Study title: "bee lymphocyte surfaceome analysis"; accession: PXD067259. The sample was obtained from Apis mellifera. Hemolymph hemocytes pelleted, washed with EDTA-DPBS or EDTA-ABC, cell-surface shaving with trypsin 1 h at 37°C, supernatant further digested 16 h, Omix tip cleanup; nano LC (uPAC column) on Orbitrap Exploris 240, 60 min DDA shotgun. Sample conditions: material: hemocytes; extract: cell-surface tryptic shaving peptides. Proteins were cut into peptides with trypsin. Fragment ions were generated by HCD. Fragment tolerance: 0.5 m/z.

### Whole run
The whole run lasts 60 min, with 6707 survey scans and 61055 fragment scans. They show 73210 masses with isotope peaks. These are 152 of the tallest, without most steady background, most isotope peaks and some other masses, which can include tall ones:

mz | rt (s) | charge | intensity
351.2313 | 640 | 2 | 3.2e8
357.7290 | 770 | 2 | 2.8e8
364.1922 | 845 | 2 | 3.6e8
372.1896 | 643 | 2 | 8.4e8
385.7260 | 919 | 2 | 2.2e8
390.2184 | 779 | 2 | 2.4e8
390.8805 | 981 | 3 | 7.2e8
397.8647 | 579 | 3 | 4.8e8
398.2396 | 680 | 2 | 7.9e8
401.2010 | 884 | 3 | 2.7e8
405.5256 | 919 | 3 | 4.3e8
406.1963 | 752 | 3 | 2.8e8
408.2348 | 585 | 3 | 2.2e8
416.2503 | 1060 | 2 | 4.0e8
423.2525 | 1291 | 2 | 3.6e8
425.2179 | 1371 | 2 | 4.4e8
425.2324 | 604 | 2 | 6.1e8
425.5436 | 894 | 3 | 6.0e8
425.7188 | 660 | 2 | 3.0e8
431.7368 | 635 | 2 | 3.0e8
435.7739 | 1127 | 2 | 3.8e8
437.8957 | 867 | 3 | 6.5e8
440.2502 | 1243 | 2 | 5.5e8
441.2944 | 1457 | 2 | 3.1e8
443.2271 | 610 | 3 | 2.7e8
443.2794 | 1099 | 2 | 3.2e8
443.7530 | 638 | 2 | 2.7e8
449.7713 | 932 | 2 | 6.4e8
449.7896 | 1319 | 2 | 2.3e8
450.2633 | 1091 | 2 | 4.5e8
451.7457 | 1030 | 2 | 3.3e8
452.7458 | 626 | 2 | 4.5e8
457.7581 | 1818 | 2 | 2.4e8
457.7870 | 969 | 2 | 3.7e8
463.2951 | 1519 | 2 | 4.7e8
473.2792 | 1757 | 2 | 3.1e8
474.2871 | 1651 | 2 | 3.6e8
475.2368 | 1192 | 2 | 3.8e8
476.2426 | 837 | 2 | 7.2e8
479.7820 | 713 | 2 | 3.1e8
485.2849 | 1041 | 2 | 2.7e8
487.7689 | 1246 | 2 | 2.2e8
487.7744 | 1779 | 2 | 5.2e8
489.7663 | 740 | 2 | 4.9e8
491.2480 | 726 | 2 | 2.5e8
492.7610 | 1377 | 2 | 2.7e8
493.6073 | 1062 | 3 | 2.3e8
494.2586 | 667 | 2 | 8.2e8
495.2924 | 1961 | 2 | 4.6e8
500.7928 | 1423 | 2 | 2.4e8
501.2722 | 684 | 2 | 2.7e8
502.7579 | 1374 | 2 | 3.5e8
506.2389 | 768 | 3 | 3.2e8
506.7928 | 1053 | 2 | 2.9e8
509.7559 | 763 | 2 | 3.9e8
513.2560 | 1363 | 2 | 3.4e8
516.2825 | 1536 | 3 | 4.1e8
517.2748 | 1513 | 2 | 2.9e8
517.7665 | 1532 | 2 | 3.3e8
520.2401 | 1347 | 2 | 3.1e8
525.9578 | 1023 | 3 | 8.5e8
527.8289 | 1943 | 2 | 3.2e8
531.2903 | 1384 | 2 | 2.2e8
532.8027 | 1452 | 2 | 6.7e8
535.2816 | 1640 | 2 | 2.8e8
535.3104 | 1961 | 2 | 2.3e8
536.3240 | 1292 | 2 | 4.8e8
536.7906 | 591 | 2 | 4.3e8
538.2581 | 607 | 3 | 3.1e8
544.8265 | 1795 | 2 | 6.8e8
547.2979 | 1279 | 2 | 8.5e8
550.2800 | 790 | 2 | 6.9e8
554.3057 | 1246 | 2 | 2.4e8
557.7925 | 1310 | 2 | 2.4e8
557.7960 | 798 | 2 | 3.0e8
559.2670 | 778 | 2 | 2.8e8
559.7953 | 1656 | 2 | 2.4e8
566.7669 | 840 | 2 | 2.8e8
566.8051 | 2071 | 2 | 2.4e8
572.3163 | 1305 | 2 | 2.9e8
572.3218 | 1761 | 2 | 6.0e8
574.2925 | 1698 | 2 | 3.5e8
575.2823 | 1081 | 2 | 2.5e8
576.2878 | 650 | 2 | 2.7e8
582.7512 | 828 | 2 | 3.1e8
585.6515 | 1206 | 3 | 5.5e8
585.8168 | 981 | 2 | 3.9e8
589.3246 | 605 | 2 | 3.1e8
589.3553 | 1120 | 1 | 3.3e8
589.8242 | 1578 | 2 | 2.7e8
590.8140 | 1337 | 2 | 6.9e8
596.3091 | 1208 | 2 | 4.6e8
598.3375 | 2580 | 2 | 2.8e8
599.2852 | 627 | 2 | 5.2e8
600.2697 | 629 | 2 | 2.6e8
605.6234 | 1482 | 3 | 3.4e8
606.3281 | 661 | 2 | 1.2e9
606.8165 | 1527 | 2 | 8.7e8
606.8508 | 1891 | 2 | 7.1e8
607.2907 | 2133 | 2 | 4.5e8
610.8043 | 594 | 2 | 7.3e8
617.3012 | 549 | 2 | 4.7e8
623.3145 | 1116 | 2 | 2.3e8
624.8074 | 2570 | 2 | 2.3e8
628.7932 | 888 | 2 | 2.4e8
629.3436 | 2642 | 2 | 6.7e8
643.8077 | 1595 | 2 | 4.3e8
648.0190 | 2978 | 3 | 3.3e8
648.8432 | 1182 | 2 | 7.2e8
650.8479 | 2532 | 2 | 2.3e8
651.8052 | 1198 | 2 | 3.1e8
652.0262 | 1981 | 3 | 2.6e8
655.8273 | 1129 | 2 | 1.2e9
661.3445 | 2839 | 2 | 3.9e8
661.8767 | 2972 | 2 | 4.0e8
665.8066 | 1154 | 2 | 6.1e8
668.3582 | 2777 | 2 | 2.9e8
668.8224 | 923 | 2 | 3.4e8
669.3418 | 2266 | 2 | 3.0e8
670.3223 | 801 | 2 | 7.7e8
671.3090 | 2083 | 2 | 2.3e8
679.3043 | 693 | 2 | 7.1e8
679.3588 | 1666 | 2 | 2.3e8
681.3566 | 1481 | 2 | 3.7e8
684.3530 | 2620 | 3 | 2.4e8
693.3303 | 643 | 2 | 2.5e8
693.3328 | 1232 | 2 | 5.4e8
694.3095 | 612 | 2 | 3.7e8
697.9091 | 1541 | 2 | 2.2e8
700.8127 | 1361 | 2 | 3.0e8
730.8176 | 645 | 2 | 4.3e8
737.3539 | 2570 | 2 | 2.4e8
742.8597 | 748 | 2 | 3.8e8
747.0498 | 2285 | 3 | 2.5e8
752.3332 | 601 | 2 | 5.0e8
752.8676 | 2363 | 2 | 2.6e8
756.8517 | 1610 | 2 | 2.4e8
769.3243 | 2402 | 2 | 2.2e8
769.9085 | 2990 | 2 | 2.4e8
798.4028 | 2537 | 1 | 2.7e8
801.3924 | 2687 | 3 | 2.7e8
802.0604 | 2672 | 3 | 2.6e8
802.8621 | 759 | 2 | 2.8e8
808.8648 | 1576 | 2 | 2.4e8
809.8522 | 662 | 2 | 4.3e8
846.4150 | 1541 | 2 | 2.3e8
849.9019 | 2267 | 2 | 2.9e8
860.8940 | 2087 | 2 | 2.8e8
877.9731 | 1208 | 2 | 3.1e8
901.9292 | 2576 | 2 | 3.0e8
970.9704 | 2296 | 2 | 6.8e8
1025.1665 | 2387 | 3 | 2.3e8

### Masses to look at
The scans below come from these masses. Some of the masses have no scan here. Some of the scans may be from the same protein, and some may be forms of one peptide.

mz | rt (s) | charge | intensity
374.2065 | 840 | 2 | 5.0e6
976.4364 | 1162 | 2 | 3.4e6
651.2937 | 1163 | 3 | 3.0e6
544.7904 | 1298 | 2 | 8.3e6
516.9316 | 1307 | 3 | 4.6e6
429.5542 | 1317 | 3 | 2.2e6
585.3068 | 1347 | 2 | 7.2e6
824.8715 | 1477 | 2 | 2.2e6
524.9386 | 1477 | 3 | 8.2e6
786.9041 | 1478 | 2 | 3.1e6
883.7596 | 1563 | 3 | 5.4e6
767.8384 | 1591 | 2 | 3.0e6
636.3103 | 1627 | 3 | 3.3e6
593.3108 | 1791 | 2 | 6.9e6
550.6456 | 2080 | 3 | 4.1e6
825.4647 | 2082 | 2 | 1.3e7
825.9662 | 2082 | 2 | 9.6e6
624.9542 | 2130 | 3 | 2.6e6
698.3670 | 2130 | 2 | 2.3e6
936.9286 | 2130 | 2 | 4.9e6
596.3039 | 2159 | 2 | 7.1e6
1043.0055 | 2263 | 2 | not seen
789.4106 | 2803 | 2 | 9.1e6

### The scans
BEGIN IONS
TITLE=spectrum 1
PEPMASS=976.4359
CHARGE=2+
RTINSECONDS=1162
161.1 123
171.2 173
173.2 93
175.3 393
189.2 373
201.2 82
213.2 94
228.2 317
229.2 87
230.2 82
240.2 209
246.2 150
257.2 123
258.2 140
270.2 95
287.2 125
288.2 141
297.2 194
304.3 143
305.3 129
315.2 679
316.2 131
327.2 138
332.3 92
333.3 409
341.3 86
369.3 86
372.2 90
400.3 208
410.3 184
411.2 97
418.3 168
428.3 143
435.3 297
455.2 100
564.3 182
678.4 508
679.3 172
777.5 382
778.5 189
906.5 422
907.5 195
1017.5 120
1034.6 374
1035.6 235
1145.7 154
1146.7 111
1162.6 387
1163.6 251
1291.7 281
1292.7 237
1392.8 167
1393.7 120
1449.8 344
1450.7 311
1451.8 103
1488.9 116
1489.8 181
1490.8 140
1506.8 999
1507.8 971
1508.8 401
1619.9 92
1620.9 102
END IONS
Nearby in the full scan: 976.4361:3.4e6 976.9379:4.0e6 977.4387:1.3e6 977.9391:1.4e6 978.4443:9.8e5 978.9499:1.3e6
Rank 1: STGSIGGTEQQEVNEMER
Match confidence: 99%
From: Zinc transporter 1 isoform X1 (LOC552634, A0A7M7MVT4)
Ions assigned:
161.1 a(2)+
171.2 b(2)-H2O+
175.3 y(1)+
189.2 b(2)+
228.2 b(3)-H2O+
246.2 b(3)+
287.2 y(2)-NH3+
304.3 y(2)+
315.2 b(4)-H2O+
333.3 b(4)+
418.3 y(3)-NH3+ or a(5)+
428.3 b(5)-H2O+
435.3 y(3)+
564.3 y(4)+
678.4 y(5)+
679.3 y(5)+ 13C
777.5 y(6)+
778.5 y(6)+ 13C
906.5 y(7)+
907.5 y(7)+ 13C
1017.5 y(8)-NH3+
1034.6 y(8)+
1035.6 y(8)+ 13C
1145.7 y(9)-NH3+
1146.7 y(9)-NH3+ 13C
1162.6 y(9)+
1163.6 y(9)+ 13C
1291.7 y(10)+
1292.7 y(10)+ 13C
1392.8 y(11)+
1393.7 y(11)+ 13C
1449.8 y(12)+
1450.7 y(12)+ 13C
1489.8 a(15)+ or y(13)-NH3+
1506.8 y(13)+
1507.8 y(13)+ 13C
1619.9 y(14)+

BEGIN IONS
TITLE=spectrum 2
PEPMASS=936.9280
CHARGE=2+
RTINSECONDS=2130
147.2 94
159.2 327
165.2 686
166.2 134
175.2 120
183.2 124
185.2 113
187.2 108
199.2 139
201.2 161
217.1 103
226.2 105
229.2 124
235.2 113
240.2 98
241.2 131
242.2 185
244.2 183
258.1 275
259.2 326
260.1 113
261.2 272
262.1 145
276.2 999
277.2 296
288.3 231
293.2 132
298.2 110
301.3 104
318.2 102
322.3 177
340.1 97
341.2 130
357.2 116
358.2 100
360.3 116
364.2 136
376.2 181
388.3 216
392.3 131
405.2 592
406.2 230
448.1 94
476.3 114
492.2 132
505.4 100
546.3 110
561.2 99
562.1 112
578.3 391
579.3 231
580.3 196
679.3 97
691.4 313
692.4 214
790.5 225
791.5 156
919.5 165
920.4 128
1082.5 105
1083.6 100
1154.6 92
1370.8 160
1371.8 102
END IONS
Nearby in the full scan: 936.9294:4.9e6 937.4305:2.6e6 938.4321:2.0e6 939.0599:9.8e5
Rank 1: FQEVSEAYEVLSDDNK
Match confidence: 99%
From: DnaJ homolog l(2)tid, mitochondrial (LOC411359, A0A7M7KYZ0)
Ions assigned:
147.2 y(1)+
244.2 y(2)-NH3+
258.1 b(2)-H2O+
259.2 b(2)-NH3+
261.2 y(2)+
276.2 b(2)+
376.2 y(3)+
388.3 b(3)-NH3+
405.2 b(3)+
406.2 b(3)+ 13C
476.3 a(4)+
578.3 y(5)+
691.4 y(6)+
790.5 y(7)+
791.5 b(7)+
919.5 y(8)+
1082.5 y(9)+

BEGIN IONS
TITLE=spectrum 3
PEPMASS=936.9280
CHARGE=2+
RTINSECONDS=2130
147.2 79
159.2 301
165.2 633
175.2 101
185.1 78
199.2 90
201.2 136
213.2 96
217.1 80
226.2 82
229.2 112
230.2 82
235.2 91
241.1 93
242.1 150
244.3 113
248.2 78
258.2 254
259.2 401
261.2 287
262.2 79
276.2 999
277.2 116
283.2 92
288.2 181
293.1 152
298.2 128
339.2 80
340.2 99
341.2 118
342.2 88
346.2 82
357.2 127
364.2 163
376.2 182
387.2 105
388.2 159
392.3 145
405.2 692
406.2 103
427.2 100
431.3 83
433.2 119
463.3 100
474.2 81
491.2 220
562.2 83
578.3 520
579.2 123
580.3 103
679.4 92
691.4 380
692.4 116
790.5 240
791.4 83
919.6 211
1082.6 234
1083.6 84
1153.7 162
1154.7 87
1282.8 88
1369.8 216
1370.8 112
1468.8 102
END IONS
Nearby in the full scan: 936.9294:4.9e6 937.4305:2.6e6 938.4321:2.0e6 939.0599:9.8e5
Same precursor as scan 2 and at about the same time. Recurring here: that scan's y(1)+, y(2)+, y(3)+, y(5)+, y(6)+, y(7)+, y(8)+ and y(9)+.
Rank 1: FQEVSEAYEVLSDDNK
Match confidence: 99%
From: DnaJ homolog l(2)tid, mitochondrial (LOC411359, A0A7M7KYZ0)
Ions assigned:
147.2 y(1)+
248.2 a(2)+
258.2 b(2)-H2O+
259.2 b(2)-NH3+
261.2 y(2)+
276.2 b(2)+
376.2 y(3)+
387.2 b(3)-H2O+
388.2 b(3)-NH3+
405.2 b(3)+
406.2 b(3)+ 13C
474.2 y(4)-NH3+
491.2 y(4)+
578.3 y(5)+
579.2 y(5)+ 13C
691.4 y(6)+
790.5 y(7)+
791.4 b(7)+
919.6 y(8)+
1082.6 y(9)+
1153.7 y(10)+
1154.7 y(10)+ 13C
1282.8 y(11)+
1369.8 y(12)+
1370.8 y(12)+ 13C
1468.8 y(13)+

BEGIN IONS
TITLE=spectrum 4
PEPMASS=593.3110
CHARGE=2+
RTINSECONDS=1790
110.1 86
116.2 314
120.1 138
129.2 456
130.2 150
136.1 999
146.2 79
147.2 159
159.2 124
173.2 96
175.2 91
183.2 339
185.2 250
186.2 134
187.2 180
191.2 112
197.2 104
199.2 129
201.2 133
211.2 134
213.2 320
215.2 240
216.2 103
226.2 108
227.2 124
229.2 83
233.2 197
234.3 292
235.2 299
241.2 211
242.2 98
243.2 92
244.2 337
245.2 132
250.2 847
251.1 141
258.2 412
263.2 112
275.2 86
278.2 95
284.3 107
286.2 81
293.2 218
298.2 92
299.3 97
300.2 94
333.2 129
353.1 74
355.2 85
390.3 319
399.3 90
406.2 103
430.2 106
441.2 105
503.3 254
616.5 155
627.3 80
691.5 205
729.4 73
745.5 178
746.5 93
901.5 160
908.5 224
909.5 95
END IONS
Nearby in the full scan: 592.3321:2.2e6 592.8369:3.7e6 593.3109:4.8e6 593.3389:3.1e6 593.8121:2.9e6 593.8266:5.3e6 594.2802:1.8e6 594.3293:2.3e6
Rank 1: NYYEILGVSK
Match confidence: 99%
From: DnaJ homolog l(2)tid, mitochondrial (LOC411359, A0A7M7KYZ0)
Ions assigned:
129.2 y(1)-H2O+
136.1 immonium Y
147.2 y(1)+
234.3 y(2)+
250.2 a(2)+
278.2 b(2)+
333.2 y(3)+
390.3 y(4)+
441.2 b(3)+
503.3 y(5)+
616.5 y(6)+
745.5 y(7)+
746.5 y(7)+ 13C
908.5 y(8)+
909.5 y(8)+ 13C

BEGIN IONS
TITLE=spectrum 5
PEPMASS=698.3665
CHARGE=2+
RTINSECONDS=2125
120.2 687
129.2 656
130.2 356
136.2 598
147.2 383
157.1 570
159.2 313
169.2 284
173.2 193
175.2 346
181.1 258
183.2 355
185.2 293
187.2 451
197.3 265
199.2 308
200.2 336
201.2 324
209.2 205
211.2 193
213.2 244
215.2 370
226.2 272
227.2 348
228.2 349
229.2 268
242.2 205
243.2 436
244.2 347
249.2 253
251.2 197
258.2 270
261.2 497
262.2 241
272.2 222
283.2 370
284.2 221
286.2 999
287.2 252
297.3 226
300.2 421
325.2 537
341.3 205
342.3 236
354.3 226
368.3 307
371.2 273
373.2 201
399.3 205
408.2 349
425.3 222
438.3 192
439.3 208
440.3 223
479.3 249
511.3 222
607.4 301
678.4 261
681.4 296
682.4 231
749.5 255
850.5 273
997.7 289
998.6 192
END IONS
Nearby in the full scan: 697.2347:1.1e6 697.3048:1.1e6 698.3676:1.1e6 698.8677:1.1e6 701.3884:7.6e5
Rank 1: VGEIFTAAGAAFNK
Match confidence: 99%
From: Chromatin complexes subunit BAP18 isoform X1 (408633, A0A7M7H0D8)
Ions assigned:
120.2 immonium F
129.2 a(2)+ or y(1)-H2O+
147.2 y(1)+
157.1 b(2)+
243.2 y(2)-H2O+
258.2 a(3)+
261.2 y(2)+
286.2 b(3)+
371.2 a(4)+
399.3 b(4)+
408.2 y(3)+
479.3 y(4)+
607.4 y(6)+
678.4 y(7)+
749.5 y(8)+
850.5 y(9)+
997.7 y(10)+
998.6 y(10)+ 13C

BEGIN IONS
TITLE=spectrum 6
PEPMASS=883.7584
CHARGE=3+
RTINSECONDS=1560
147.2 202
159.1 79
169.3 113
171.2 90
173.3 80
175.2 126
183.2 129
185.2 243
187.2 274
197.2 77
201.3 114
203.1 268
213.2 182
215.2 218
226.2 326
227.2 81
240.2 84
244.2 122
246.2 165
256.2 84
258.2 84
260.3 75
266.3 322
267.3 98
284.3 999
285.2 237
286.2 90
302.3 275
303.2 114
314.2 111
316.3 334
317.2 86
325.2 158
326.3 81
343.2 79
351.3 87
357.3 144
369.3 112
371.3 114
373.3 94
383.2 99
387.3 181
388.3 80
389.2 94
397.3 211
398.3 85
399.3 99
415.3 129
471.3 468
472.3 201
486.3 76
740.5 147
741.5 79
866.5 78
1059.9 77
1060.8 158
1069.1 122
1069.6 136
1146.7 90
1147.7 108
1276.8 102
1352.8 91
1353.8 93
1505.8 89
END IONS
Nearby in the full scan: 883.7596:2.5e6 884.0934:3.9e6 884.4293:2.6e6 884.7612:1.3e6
Rank 1: LSTLVGTDDNENDESYRPATPQVK
Match confidence: 90%
From: Zinc transporter 1 isoform X1 (LOC552634, A0A7M7MVT4)
Ions assigned:
147.2 y(1)+
173.3 a(2)+
183.2 b(2)-H2O+
201.3 b(2)+
246.2 y(2)+
284.3 b(3)-H2O+
302.3 b(3)+
357.3 y(3)-NH3+
387.3 a(4)+
397.3 b(4)-H2O+
415.3 b(4)+
471.3 y(4)+
472.3 y(4)+ 13C
486.3 a(5)+
740.5 y(7)+
741.5 y(7)+ 13C
1146.7 y(10)+

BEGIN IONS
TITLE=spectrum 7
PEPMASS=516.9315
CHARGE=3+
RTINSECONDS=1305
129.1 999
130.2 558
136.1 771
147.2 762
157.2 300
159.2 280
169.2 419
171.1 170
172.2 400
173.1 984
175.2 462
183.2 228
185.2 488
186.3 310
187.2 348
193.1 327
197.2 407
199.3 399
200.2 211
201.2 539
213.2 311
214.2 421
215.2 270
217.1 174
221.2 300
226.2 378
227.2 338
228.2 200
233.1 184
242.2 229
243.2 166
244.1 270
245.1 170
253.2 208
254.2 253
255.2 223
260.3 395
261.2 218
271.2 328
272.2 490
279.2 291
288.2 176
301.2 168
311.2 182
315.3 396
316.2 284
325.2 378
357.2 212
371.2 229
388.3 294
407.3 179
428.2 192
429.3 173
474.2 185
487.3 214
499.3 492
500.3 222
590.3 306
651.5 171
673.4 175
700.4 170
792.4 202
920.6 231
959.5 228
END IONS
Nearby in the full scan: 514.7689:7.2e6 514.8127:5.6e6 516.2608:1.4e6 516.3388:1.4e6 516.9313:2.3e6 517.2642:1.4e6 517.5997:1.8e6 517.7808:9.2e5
Rank 1: VNGVGYGDHYVQIK
Match confidence: 99%
From: DnaJ homolog l(2)tid, mitochondrial (LOC411359, A0A7M7KYZ0)
Ions assigned:
129.1 y(1)-H2O+
136.1 immonium Y
147.2 y(1)+
214.2 b(2)+
242.2 y(2)-H2O+
253.2 b(3)-H2O+
254.2 b(3)-NH3+
260.3 y(2)+
271.2 b(3)+
371.2 y(3)-NH3+
388.3 y(3)+
487.3 y(4)+
590.3 b(6)+ or y(10)++
959.5 y(8)+

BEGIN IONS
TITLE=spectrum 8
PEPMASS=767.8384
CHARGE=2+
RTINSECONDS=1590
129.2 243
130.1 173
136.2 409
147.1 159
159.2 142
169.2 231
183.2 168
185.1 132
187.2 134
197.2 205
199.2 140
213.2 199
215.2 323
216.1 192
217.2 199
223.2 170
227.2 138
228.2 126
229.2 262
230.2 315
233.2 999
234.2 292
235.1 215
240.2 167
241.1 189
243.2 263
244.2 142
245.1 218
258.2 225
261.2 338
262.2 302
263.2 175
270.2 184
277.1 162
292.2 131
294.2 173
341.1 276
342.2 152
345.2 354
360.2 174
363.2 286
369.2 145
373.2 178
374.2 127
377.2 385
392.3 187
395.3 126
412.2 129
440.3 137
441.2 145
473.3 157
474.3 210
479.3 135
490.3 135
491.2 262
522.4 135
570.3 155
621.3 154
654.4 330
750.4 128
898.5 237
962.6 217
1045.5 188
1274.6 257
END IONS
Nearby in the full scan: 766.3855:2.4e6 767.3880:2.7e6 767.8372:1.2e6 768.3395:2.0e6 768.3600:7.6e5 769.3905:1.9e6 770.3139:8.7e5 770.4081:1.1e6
Rank 1: IFNDFEDYQESK
Match confidence: 99%
From: DnaJ homolog l(2)tid, mitochondrial (LOC411359, A0A7M7KYZ0)
Ions assigned:
129.2 y(1)-H2O+
136.2 immonium Y
147.1 y(1)+
217.2 y(2)-NH3+
233.2 a(2)+
234.2 y(2)+
243.2 b(2)-H2O+
261.2 b(2)+
345.2 y(3)-H2O+
363.2 y(3)+
473.3 b(4)-NH3+ or y(4)-H2O+
474.3 y(4)-NH3+
490.3 b(4)+
491.2 y(4)+
654.4 y(5)+
898.5 y(7)+
1045.5 y(8)+
1274.6 y(10)+

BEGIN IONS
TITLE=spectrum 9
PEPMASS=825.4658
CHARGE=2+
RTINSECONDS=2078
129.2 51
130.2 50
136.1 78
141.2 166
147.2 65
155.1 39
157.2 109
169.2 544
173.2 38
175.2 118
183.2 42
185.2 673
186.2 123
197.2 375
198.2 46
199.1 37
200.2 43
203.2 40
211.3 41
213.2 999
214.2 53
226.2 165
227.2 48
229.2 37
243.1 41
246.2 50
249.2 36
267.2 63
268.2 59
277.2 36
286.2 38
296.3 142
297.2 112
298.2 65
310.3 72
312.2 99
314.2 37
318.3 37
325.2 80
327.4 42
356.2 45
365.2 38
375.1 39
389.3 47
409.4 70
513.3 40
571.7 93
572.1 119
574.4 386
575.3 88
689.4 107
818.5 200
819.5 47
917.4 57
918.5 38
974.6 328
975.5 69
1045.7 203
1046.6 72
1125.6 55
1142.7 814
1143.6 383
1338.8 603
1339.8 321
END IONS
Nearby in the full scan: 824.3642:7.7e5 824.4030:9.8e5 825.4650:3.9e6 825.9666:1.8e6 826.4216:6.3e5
Rank 1: VIVPVPAGVEDGQTIR
Match confidence: 99%
From: DnaJ homolog l(2)tid, mitochondrial (LOC411359, A0A7M7KYZ0)
Ions assigned:
157.2 y(1)-H2O+
175.2 y(1)+
185.2 a(2)+
213.2 b(2)+
312.2 b(3)+
389.3 y(3)+
409.4 b(4)+
572.1 y(11)++
574.4 y(5)+
575.3 y(5)+ 13C
689.4 y(6)+
818.5 y(7)+
819.5 y(7)+ 13C
917.4 y(8)+
918.5 y(8)+ 13C
974.6 y(9)+
975.5 y(9)+ 13C
1045.7 y(10)+
1046.6 y(10)+ 13C
1125.6 y(11)-NH3+
1142.7 y(11)+
1143.6 y(11)+ 13C
1338.8 y(13)+
1339.8 y(13)+ 13C

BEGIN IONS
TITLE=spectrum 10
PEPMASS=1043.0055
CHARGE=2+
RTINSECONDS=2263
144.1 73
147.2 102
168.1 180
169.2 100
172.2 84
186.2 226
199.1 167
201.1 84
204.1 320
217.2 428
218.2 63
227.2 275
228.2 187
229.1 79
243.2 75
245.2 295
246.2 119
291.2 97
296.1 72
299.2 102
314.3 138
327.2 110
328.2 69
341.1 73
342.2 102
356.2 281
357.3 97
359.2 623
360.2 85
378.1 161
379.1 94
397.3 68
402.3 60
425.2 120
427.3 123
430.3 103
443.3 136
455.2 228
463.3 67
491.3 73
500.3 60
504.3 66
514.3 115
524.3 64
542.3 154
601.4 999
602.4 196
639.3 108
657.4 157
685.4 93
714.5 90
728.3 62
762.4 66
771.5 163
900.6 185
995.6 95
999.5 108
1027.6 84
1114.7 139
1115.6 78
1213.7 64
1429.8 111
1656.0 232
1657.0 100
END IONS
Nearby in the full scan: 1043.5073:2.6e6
Rank 1: MLNAPESEVDVEGLPEEVK
Match confidence: 99%
From: Chromatin complexes subunit BAP18 isoform X1 (408633, A0A7M7H0D8)
Ions assigned:
147.2 y(1)+
217.2 a(2)+
227.2 b(2)-H2O+
245.2 b(2)+
341.1 b(3)-H2O+
342.2 b(3)-NH3+
359.2 b(3)+
360.2 b(3)+ 13C
402.3 a(4)+
430.3 b(4)+
491.3 y(9)-H2O++
500.3 y(9)++
504.3 y(4)+
601.4 y(5)+
602.4 y(5)+ 13C
639.3 b(6)-NH3+
714.5 y(6)+
771.5 y(7)+
900.6 y(8)+
999.5 y(9)+
1114.7 y(10)+
1115.6 y(10)+ 13C
1213.7 y(11)+
1429.8 y(13)+
1656.0 y(15)+
1657.0 y(15)+ 13C

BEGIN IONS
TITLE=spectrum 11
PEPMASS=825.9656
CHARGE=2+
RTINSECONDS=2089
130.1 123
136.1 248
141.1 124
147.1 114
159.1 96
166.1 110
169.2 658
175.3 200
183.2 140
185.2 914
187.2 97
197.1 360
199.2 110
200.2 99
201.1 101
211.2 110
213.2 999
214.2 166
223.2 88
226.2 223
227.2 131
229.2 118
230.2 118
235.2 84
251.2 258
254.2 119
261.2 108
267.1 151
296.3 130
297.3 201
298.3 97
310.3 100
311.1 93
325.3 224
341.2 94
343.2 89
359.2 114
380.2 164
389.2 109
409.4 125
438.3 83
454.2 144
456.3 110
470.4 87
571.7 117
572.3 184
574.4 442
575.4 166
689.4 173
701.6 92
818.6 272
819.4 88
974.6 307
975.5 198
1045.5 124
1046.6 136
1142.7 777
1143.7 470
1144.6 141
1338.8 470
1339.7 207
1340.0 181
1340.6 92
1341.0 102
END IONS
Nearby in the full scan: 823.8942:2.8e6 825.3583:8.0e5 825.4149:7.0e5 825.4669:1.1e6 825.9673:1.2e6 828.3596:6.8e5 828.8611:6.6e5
Rank 1: VIVPVPAGVEDGQTIR with an M+1 precursor
Match confidence: 99%
From: DnaJ homolog l(2)tid, mitochondrial (LOC411359, A0A7M7KYZ0)
Ions assigned:
175.3 y(1)+
185.2 a(2)+
213.2 b(2)+
389.2 y(3)+
409.4 b(4)+
574.4 y(5)+
575.4 y(5)+ 13C
689.4 y(6)+
818.6 y(7)+
819.4 y(7)+ 13C
974.6 y(9)+
975.5 y(9)+ 13C
1045.5 y(10)+
1142.7 y(11)+
1143.7 y(11)+ 13C
1338.8 y(13)+
1339.7 y(13)+ 13C

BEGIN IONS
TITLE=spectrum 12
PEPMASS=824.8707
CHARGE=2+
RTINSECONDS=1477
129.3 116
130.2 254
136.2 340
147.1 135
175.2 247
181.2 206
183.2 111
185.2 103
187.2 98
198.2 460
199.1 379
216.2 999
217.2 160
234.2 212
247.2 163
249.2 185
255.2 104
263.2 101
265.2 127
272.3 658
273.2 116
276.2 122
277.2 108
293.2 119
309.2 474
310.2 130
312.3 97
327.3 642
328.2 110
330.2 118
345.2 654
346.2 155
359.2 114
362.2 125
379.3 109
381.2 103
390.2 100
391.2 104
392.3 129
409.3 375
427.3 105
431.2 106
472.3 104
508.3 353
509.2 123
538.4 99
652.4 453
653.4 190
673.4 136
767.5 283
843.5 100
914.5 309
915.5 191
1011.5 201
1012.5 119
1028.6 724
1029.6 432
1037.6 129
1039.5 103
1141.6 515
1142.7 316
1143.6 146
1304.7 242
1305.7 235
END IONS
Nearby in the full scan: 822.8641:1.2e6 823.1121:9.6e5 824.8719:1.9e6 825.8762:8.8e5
Rank 1: [Acetyl]-SSQYINFDNEHPR
Match confidence: 99%
From: Probable methylthioribulose-1-phosphate dehydratase (LOC552014, A0A7M7R8V7)
Ions assigned:
130.2 b(1)+
136.2 immonium Y
175.2 y(1)+
217.2 b(2)+
255.2 y(2)-NH3+
272.3 y(2)+
327.3 b(3)-H2O+
345.2 b(3)+
391.2 y(3)-H2O+
392.3 y(3)-NH3+
409.3 y(3)+
508.3 b(4)+
509.2 b(4)+ 13C
538.4 y(4)+
652.4 y(5)+
653.4 y(5)+ 13C
767.5 y(6)+
914.5 y(7)+
915.5 y(7)+ 13C
1011.5 y(8)-NH3+
1012.5 y(8)-NH3+ 13C
1028.6 y(8)+
1029.6 y(8)+ 13C
1141.6 y(9)+
1142.7 y(9)+ 13C
1304.7 y(10)+
1305.7 y(10)+ 13C

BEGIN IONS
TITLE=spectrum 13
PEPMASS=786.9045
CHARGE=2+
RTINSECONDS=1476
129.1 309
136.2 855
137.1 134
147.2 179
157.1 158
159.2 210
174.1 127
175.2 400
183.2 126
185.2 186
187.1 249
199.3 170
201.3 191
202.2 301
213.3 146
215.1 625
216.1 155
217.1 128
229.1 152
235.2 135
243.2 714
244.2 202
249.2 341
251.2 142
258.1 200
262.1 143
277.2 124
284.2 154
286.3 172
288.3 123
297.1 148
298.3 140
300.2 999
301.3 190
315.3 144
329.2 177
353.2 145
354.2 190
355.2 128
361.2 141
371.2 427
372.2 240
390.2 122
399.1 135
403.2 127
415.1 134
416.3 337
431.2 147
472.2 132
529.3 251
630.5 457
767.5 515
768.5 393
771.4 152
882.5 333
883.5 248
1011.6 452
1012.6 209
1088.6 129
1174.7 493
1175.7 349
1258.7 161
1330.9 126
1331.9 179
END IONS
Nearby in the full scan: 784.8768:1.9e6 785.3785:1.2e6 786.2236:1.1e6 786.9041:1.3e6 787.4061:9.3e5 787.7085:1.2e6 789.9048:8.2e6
Rank 1: IEGVYEDHTIQIR
Match confidence: 99%
From: DnaJ homolog l(2)tid, mitochondrial (LOC411359, A0A7M7KYZ0)
Ions assigned:
136.2 immonium Y
157.1 y(1)-H2O+
175.2 y(1)+
215.1 a(2)+
243.2 b(2)+
288.3 y(2)+
300.2 b(3)+
416.3 y(3)+
529.3 y(4)+
630.5 y(5)+
767.5 y(6)+
882.5 y(7)+
1011.6 y(8)+
1012.6 y(8)+ 13C
1174.7 y(9)+
1175.7 y(9)+ 13C

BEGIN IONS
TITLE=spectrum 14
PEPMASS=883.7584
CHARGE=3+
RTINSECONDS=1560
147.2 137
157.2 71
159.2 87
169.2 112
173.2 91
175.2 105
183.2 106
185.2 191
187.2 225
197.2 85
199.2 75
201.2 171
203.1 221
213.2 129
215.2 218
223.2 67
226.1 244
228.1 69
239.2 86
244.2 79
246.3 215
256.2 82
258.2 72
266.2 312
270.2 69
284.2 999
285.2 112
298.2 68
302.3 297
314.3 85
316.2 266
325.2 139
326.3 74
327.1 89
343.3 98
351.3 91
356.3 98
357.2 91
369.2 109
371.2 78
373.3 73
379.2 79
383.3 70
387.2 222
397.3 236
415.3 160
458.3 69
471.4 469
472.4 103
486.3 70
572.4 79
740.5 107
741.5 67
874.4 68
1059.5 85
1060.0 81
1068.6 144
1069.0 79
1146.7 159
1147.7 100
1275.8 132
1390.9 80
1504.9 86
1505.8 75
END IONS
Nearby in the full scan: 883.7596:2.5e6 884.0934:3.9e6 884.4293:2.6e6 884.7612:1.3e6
The same precursor as scan 6 and at about the same time. The peaks in common include scan 6's b(2)+, b(3)+, b(4)+, y(1)+, y(2)+, y(4)+, y(7)+ and y(10)+.
Rank 1: LSTLVGTDDNENDESYRPATPQVK
Match confidence: 99%
From: Zinc transporter 1 isoform X1 (LOC552634, A0A7M7MVT4)
Ions assigned:
147.2 y(1)+
173.2 a(2)+
183.2 b(2)-H2O+
201.2 b(2)+
246.3 y(2)+
284.2 b(3)-H2O+
302.3 b(3)+
356.3 y(3)-H2O+
397.3 b(4)-H2O+
415.3 b(4)+
471.4 y(4)+
472.4 y(4)+ 13C
572.4 y(5)+
740.5 y(7)+
741.5 y(7)+ 13C
1059.5 y(9)+ or y(19)-H2O++
1068.6 y(19)++
1146.7 y(10)+
1147.7 y(10)+ 13C
1275.8 y(11)+
1390.9 y(12)+
1504.9 y(13)+
1505.8 y(13)+ 13C

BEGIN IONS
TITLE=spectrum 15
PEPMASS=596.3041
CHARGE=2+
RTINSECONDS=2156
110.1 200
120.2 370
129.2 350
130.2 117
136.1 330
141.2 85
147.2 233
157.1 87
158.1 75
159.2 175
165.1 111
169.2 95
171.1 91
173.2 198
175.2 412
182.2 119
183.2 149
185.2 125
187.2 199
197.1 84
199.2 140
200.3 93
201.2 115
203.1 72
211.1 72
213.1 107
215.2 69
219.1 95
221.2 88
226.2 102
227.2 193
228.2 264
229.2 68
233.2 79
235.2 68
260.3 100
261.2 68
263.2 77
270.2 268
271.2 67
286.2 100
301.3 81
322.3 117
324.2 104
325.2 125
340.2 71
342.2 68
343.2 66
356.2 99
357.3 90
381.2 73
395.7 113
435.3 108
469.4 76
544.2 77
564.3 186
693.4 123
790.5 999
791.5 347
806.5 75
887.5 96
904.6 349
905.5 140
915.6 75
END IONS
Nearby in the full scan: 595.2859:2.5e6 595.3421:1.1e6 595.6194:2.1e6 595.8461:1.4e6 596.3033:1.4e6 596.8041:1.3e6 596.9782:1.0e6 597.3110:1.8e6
Rank 1: SSINPEELFR
Match confidence: 99%
From: DnaJ homolog l(2)tid, mitochondrial (LOC411359, A0A7M7KYZ0)
Ions assigned:
120.2 immonium F
147.2 a(2)+
157.1 b(2)-H2O+
175.2 y(1)+
260.3 a(3)+
270.2 b(3)-H2O+
322.3 y(2)+
435.3 y(3)+
564.3 y(4)+
693.4 y(5)+
790.5 y(6)+
791.5 y(6)+ 13C
887.5 y(7)-NH3+
904.6 y(7)+
905.5 y(7)+ 13C

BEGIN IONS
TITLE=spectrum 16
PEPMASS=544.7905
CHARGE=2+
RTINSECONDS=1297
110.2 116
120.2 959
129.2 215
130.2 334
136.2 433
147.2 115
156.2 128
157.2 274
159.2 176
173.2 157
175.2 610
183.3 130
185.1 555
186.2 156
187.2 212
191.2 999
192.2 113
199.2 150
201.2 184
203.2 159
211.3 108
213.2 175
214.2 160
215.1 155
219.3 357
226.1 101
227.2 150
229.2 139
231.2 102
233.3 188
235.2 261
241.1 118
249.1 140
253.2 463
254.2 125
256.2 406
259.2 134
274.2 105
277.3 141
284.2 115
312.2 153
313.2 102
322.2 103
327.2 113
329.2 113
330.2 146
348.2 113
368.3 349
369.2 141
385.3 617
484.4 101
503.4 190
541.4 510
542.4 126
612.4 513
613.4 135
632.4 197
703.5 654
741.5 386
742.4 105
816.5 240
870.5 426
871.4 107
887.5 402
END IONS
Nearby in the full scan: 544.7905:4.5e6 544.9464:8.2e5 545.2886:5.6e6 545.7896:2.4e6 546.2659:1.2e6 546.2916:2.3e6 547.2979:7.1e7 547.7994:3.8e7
Rank 1: AFEEAGVPIR
Match confidence: 99%
From: Chromatin complexes subunit BAP18 isoform X1 (408633, A0A7M7H0D8)
Ions assigned:
120.2 immonium F
157.2 y(1)-H2O+
175.2 y(1)+
191.2 a(2)+
201.2 b(2)-H2O+
219.3 b(2)+
330.2 b(3)-H2O+
348.2 b(3)+
385.3 y(3)+
484.4 y(4)+
541.4 y(5)+
542.4 y(5)+ 13C
612.4 y(6)+
613.4 y(6)+ 13C
741.5 y(7)+
742.4 y(7)+ 13C
870.5 y(8)+
871.4 y(8)+ 13C

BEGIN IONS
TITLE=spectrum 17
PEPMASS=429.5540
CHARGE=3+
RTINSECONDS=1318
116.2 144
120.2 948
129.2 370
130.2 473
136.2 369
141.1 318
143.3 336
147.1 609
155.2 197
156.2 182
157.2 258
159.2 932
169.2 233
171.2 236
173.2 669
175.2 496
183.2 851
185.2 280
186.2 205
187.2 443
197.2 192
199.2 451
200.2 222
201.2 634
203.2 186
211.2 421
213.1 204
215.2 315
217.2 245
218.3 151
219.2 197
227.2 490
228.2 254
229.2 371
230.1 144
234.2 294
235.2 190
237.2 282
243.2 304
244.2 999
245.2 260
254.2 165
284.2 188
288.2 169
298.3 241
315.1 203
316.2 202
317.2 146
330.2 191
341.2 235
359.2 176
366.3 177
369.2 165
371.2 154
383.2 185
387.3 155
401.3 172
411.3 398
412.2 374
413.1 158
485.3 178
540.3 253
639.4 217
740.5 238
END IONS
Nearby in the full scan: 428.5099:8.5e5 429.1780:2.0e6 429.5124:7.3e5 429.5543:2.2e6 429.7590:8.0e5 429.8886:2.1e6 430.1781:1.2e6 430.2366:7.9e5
Rank 1: QNWNVVGSGPTK
Match confidence: 35%
Could also be: NFGDITVEHVR, 30%
More than one peptide fits the precursor and some of the fragments.
From: Huntingtin isoform X1 (726358, A0A7M7G2C3), if the peptide is right
Ions assigned for the first candidate:
147.1 y(1)+
159.2 immonium W
215.2 a(2)+
243.2 b(2)+
371.2 b(6)++
401.3 a(3)+

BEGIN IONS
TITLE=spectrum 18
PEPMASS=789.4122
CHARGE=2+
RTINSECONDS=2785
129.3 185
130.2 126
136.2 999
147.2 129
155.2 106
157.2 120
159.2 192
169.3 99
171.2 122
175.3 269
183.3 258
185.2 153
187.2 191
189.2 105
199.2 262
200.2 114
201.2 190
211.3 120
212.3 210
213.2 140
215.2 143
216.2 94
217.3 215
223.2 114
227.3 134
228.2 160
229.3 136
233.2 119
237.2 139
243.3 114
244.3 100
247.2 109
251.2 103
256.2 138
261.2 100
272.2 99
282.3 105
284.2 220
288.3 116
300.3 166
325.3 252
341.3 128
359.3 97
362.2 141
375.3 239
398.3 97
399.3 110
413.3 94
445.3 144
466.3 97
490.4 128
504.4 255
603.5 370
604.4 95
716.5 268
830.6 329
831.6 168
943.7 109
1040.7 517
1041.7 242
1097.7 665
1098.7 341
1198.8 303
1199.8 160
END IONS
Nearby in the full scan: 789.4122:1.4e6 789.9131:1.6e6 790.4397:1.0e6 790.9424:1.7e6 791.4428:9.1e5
Rank 1: ESYTGPLNLVESIR
Match confidence: 99%
From: DnaJ homolog l(2)tid, mitochondrial (LOC411359, A0A7M7KYZ0)
Ions assigned:
136.2 immonium Y
157.2 y(1)-H2O+
175.3 y(1)+
189.2 a(2)+
199.2 b(2)-H2O+
217.3 b(2)+
288.3 y(2)+
362.2 b(3)-H2O+
375.3 y(3)+
504.4 y(4)+
603.5 y(5)+
604.4 y(5)+ 13C
716.5 y(6)+
830.6 y(7)+
831.6 y(7)+ 13C
943.7 y(8)+
1040.7 y(9)+
1041.7 y(9)+ 13C
1097.7 y(10)+
1098.7 y(10)+ 13C
1198.8 y(11)+
1199.8 y(11)+ 13C

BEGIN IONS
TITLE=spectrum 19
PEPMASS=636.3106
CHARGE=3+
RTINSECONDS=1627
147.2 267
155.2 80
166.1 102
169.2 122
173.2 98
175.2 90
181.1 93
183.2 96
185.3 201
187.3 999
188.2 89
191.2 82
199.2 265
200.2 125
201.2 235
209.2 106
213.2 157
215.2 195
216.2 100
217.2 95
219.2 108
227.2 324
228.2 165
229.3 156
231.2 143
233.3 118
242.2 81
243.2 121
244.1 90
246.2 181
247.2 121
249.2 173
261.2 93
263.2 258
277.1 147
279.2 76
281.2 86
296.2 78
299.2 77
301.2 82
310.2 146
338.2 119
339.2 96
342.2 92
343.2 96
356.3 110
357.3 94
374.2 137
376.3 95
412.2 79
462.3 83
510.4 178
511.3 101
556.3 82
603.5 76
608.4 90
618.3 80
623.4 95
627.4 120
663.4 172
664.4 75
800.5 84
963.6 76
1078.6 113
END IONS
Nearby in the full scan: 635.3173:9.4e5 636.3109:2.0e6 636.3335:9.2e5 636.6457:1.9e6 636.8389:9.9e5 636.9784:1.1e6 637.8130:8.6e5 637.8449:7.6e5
Rank 1: TIQPEFIDYHSNSEVK
Match confidence: 99%
From: Zinc transporter 1 isoform X1 (LOC552634, A0A7M7MVT4)
Ions assigned:
147.2 y(1)+
187.3 a(2)+
215.2 b(2)+
246.2 y(2)+
343.2 b(3)+
412.2 a(4)+
462.3 y(4)+
663.4 y(6)+
664.4 y(6)+ 13C
800.5 y(7)+
963.6 y(8)+
1078.6 y(9)+

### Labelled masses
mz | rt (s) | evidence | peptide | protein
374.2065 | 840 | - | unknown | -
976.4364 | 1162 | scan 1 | STGSIGGTEQQEVNEMER | Zinc transporter 1 isoform X1 (A0A7M7MVT4)
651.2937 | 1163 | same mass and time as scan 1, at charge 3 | STGSIGGTEQQEVNEMER | Zinc transporter 1 isoform X1 (A0A7M7MVT4)
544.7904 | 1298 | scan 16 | AFEEAGVPIR | Chromatin complexes subunit BAP18 isoform X1 (A0A7M7H0D8)
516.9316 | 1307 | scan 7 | VNGVGYGDHYVQIK | DnaJ homolog l(2)tid, mitochondrial (A0A7M7KYZ0)
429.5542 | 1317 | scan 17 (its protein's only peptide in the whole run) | QNWNVVGSGPTK (only a guess) | Huntingtin isoform X1 (A0A7M7G2C3), if the peptide is right (rests on one peptide)
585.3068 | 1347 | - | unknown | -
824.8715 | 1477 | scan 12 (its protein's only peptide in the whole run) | [Acetyl]-SSQYINFDNEHPR | Probable methylthioribulose-1-phosphate dehydratase (A0A7M7R8V7) (rests on one peptide)
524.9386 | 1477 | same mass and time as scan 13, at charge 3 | IEGVYEDHTIQIR | DnaJ homolog l(2)tid, mitochondrial (A0A7M7KYZ0)
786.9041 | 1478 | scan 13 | IEGVYEDHTIQIR | DnaJ homolog l(2)tid, mitochondrial (A0A7M7KYZ0)
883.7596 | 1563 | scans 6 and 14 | LSTLVGTDDNENDESYRPATPQVK | Zinc transporter 1 isoform X1 (A0A7M7MVT4)
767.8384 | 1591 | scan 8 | IFNDFEDYQESK | DnaJ homolog l(2)tid, mitochondrial (A0A7M7KYZ0)
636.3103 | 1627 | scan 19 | TIQPEFIDYHSNSEVK | Zinc transporter 1 isoform X1 (A0A7M7MVT4)
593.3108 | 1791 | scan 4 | NYYEILGVSK | DnaJ homolog l(2)tid, mitochondrial (A0A7M7KYZ0)
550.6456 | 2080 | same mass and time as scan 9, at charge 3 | VIVPVPAGVEDGQTIR | DnaJ homolog l(2)tid, mitochondrial (A0A7M7KYZ0)
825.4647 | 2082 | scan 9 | VIVPVPAGVEDGQTIR | DnaJ homolog l(2)tid, mitochondrial (A0A7M7KYZ0)
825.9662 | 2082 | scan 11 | VIVPVPAGVEDGQTIR with an M+1 precursor | DnaJ homolog l(2)tid, mitochondrial (A0A7M7KYZ0)
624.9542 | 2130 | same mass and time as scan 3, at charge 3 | FQEVSEAYEVLSDDNK | DnaJ homolog l(2)tid, mitochondrial (A0A7M7KYZ0)
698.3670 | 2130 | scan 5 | VGEIFTAAGAAFNK | Chromatin complexes subunit BAP18 isoform X1 (A0A7M7H0D8)
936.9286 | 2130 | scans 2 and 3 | FQEVSEAYEVLSDDNK | DnaJ homolog l(2)tid, mitochondrial (A0A7M7KYZ0)
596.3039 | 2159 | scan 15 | SSINPEELFR | DnaJ homolog l(2)tid, mitochondrial (A0A7M7KYZ0)
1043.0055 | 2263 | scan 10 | MLNAPESEVDVEGLPEEVK | Chromatin complexes subunit BAP18 isoform X1 (A0A7M7H0D8)
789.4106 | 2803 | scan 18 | ESYTGPLNLVESIR | DnaJ homolog l(2)tid, mitochondrial (A0A7M7KYZ0)

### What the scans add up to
- Scans 1, 6, 14 and 19: 3 peptides of Zinc transporter 1 isoform X1 (LOC552634, A0A7M7MVT4). These scans cover residues 152-175, 325-340 and 392-409 of its 434 residues.
- Scans 2, 3, 4, 7, 8, 9, 11, 13, 15 and 18: 8 peptides of DnaJ homolog l(2)tid, mitochondrial (LOC411359, A0A7M7KYZ0). These scans cover residues 88-97, 130-145, 180-189, 201-212, 314-329, 375-387, 406-419 and 460-473 of its 520 residues.
- Scans 5, 10 and 16: 3 peptides of Chromatin complexes subunit BAP18 isoform X1 (408633, A0A7M7H0D8). These scans cover residues 9-22, 83-92 and 127-145 of its 157 residues.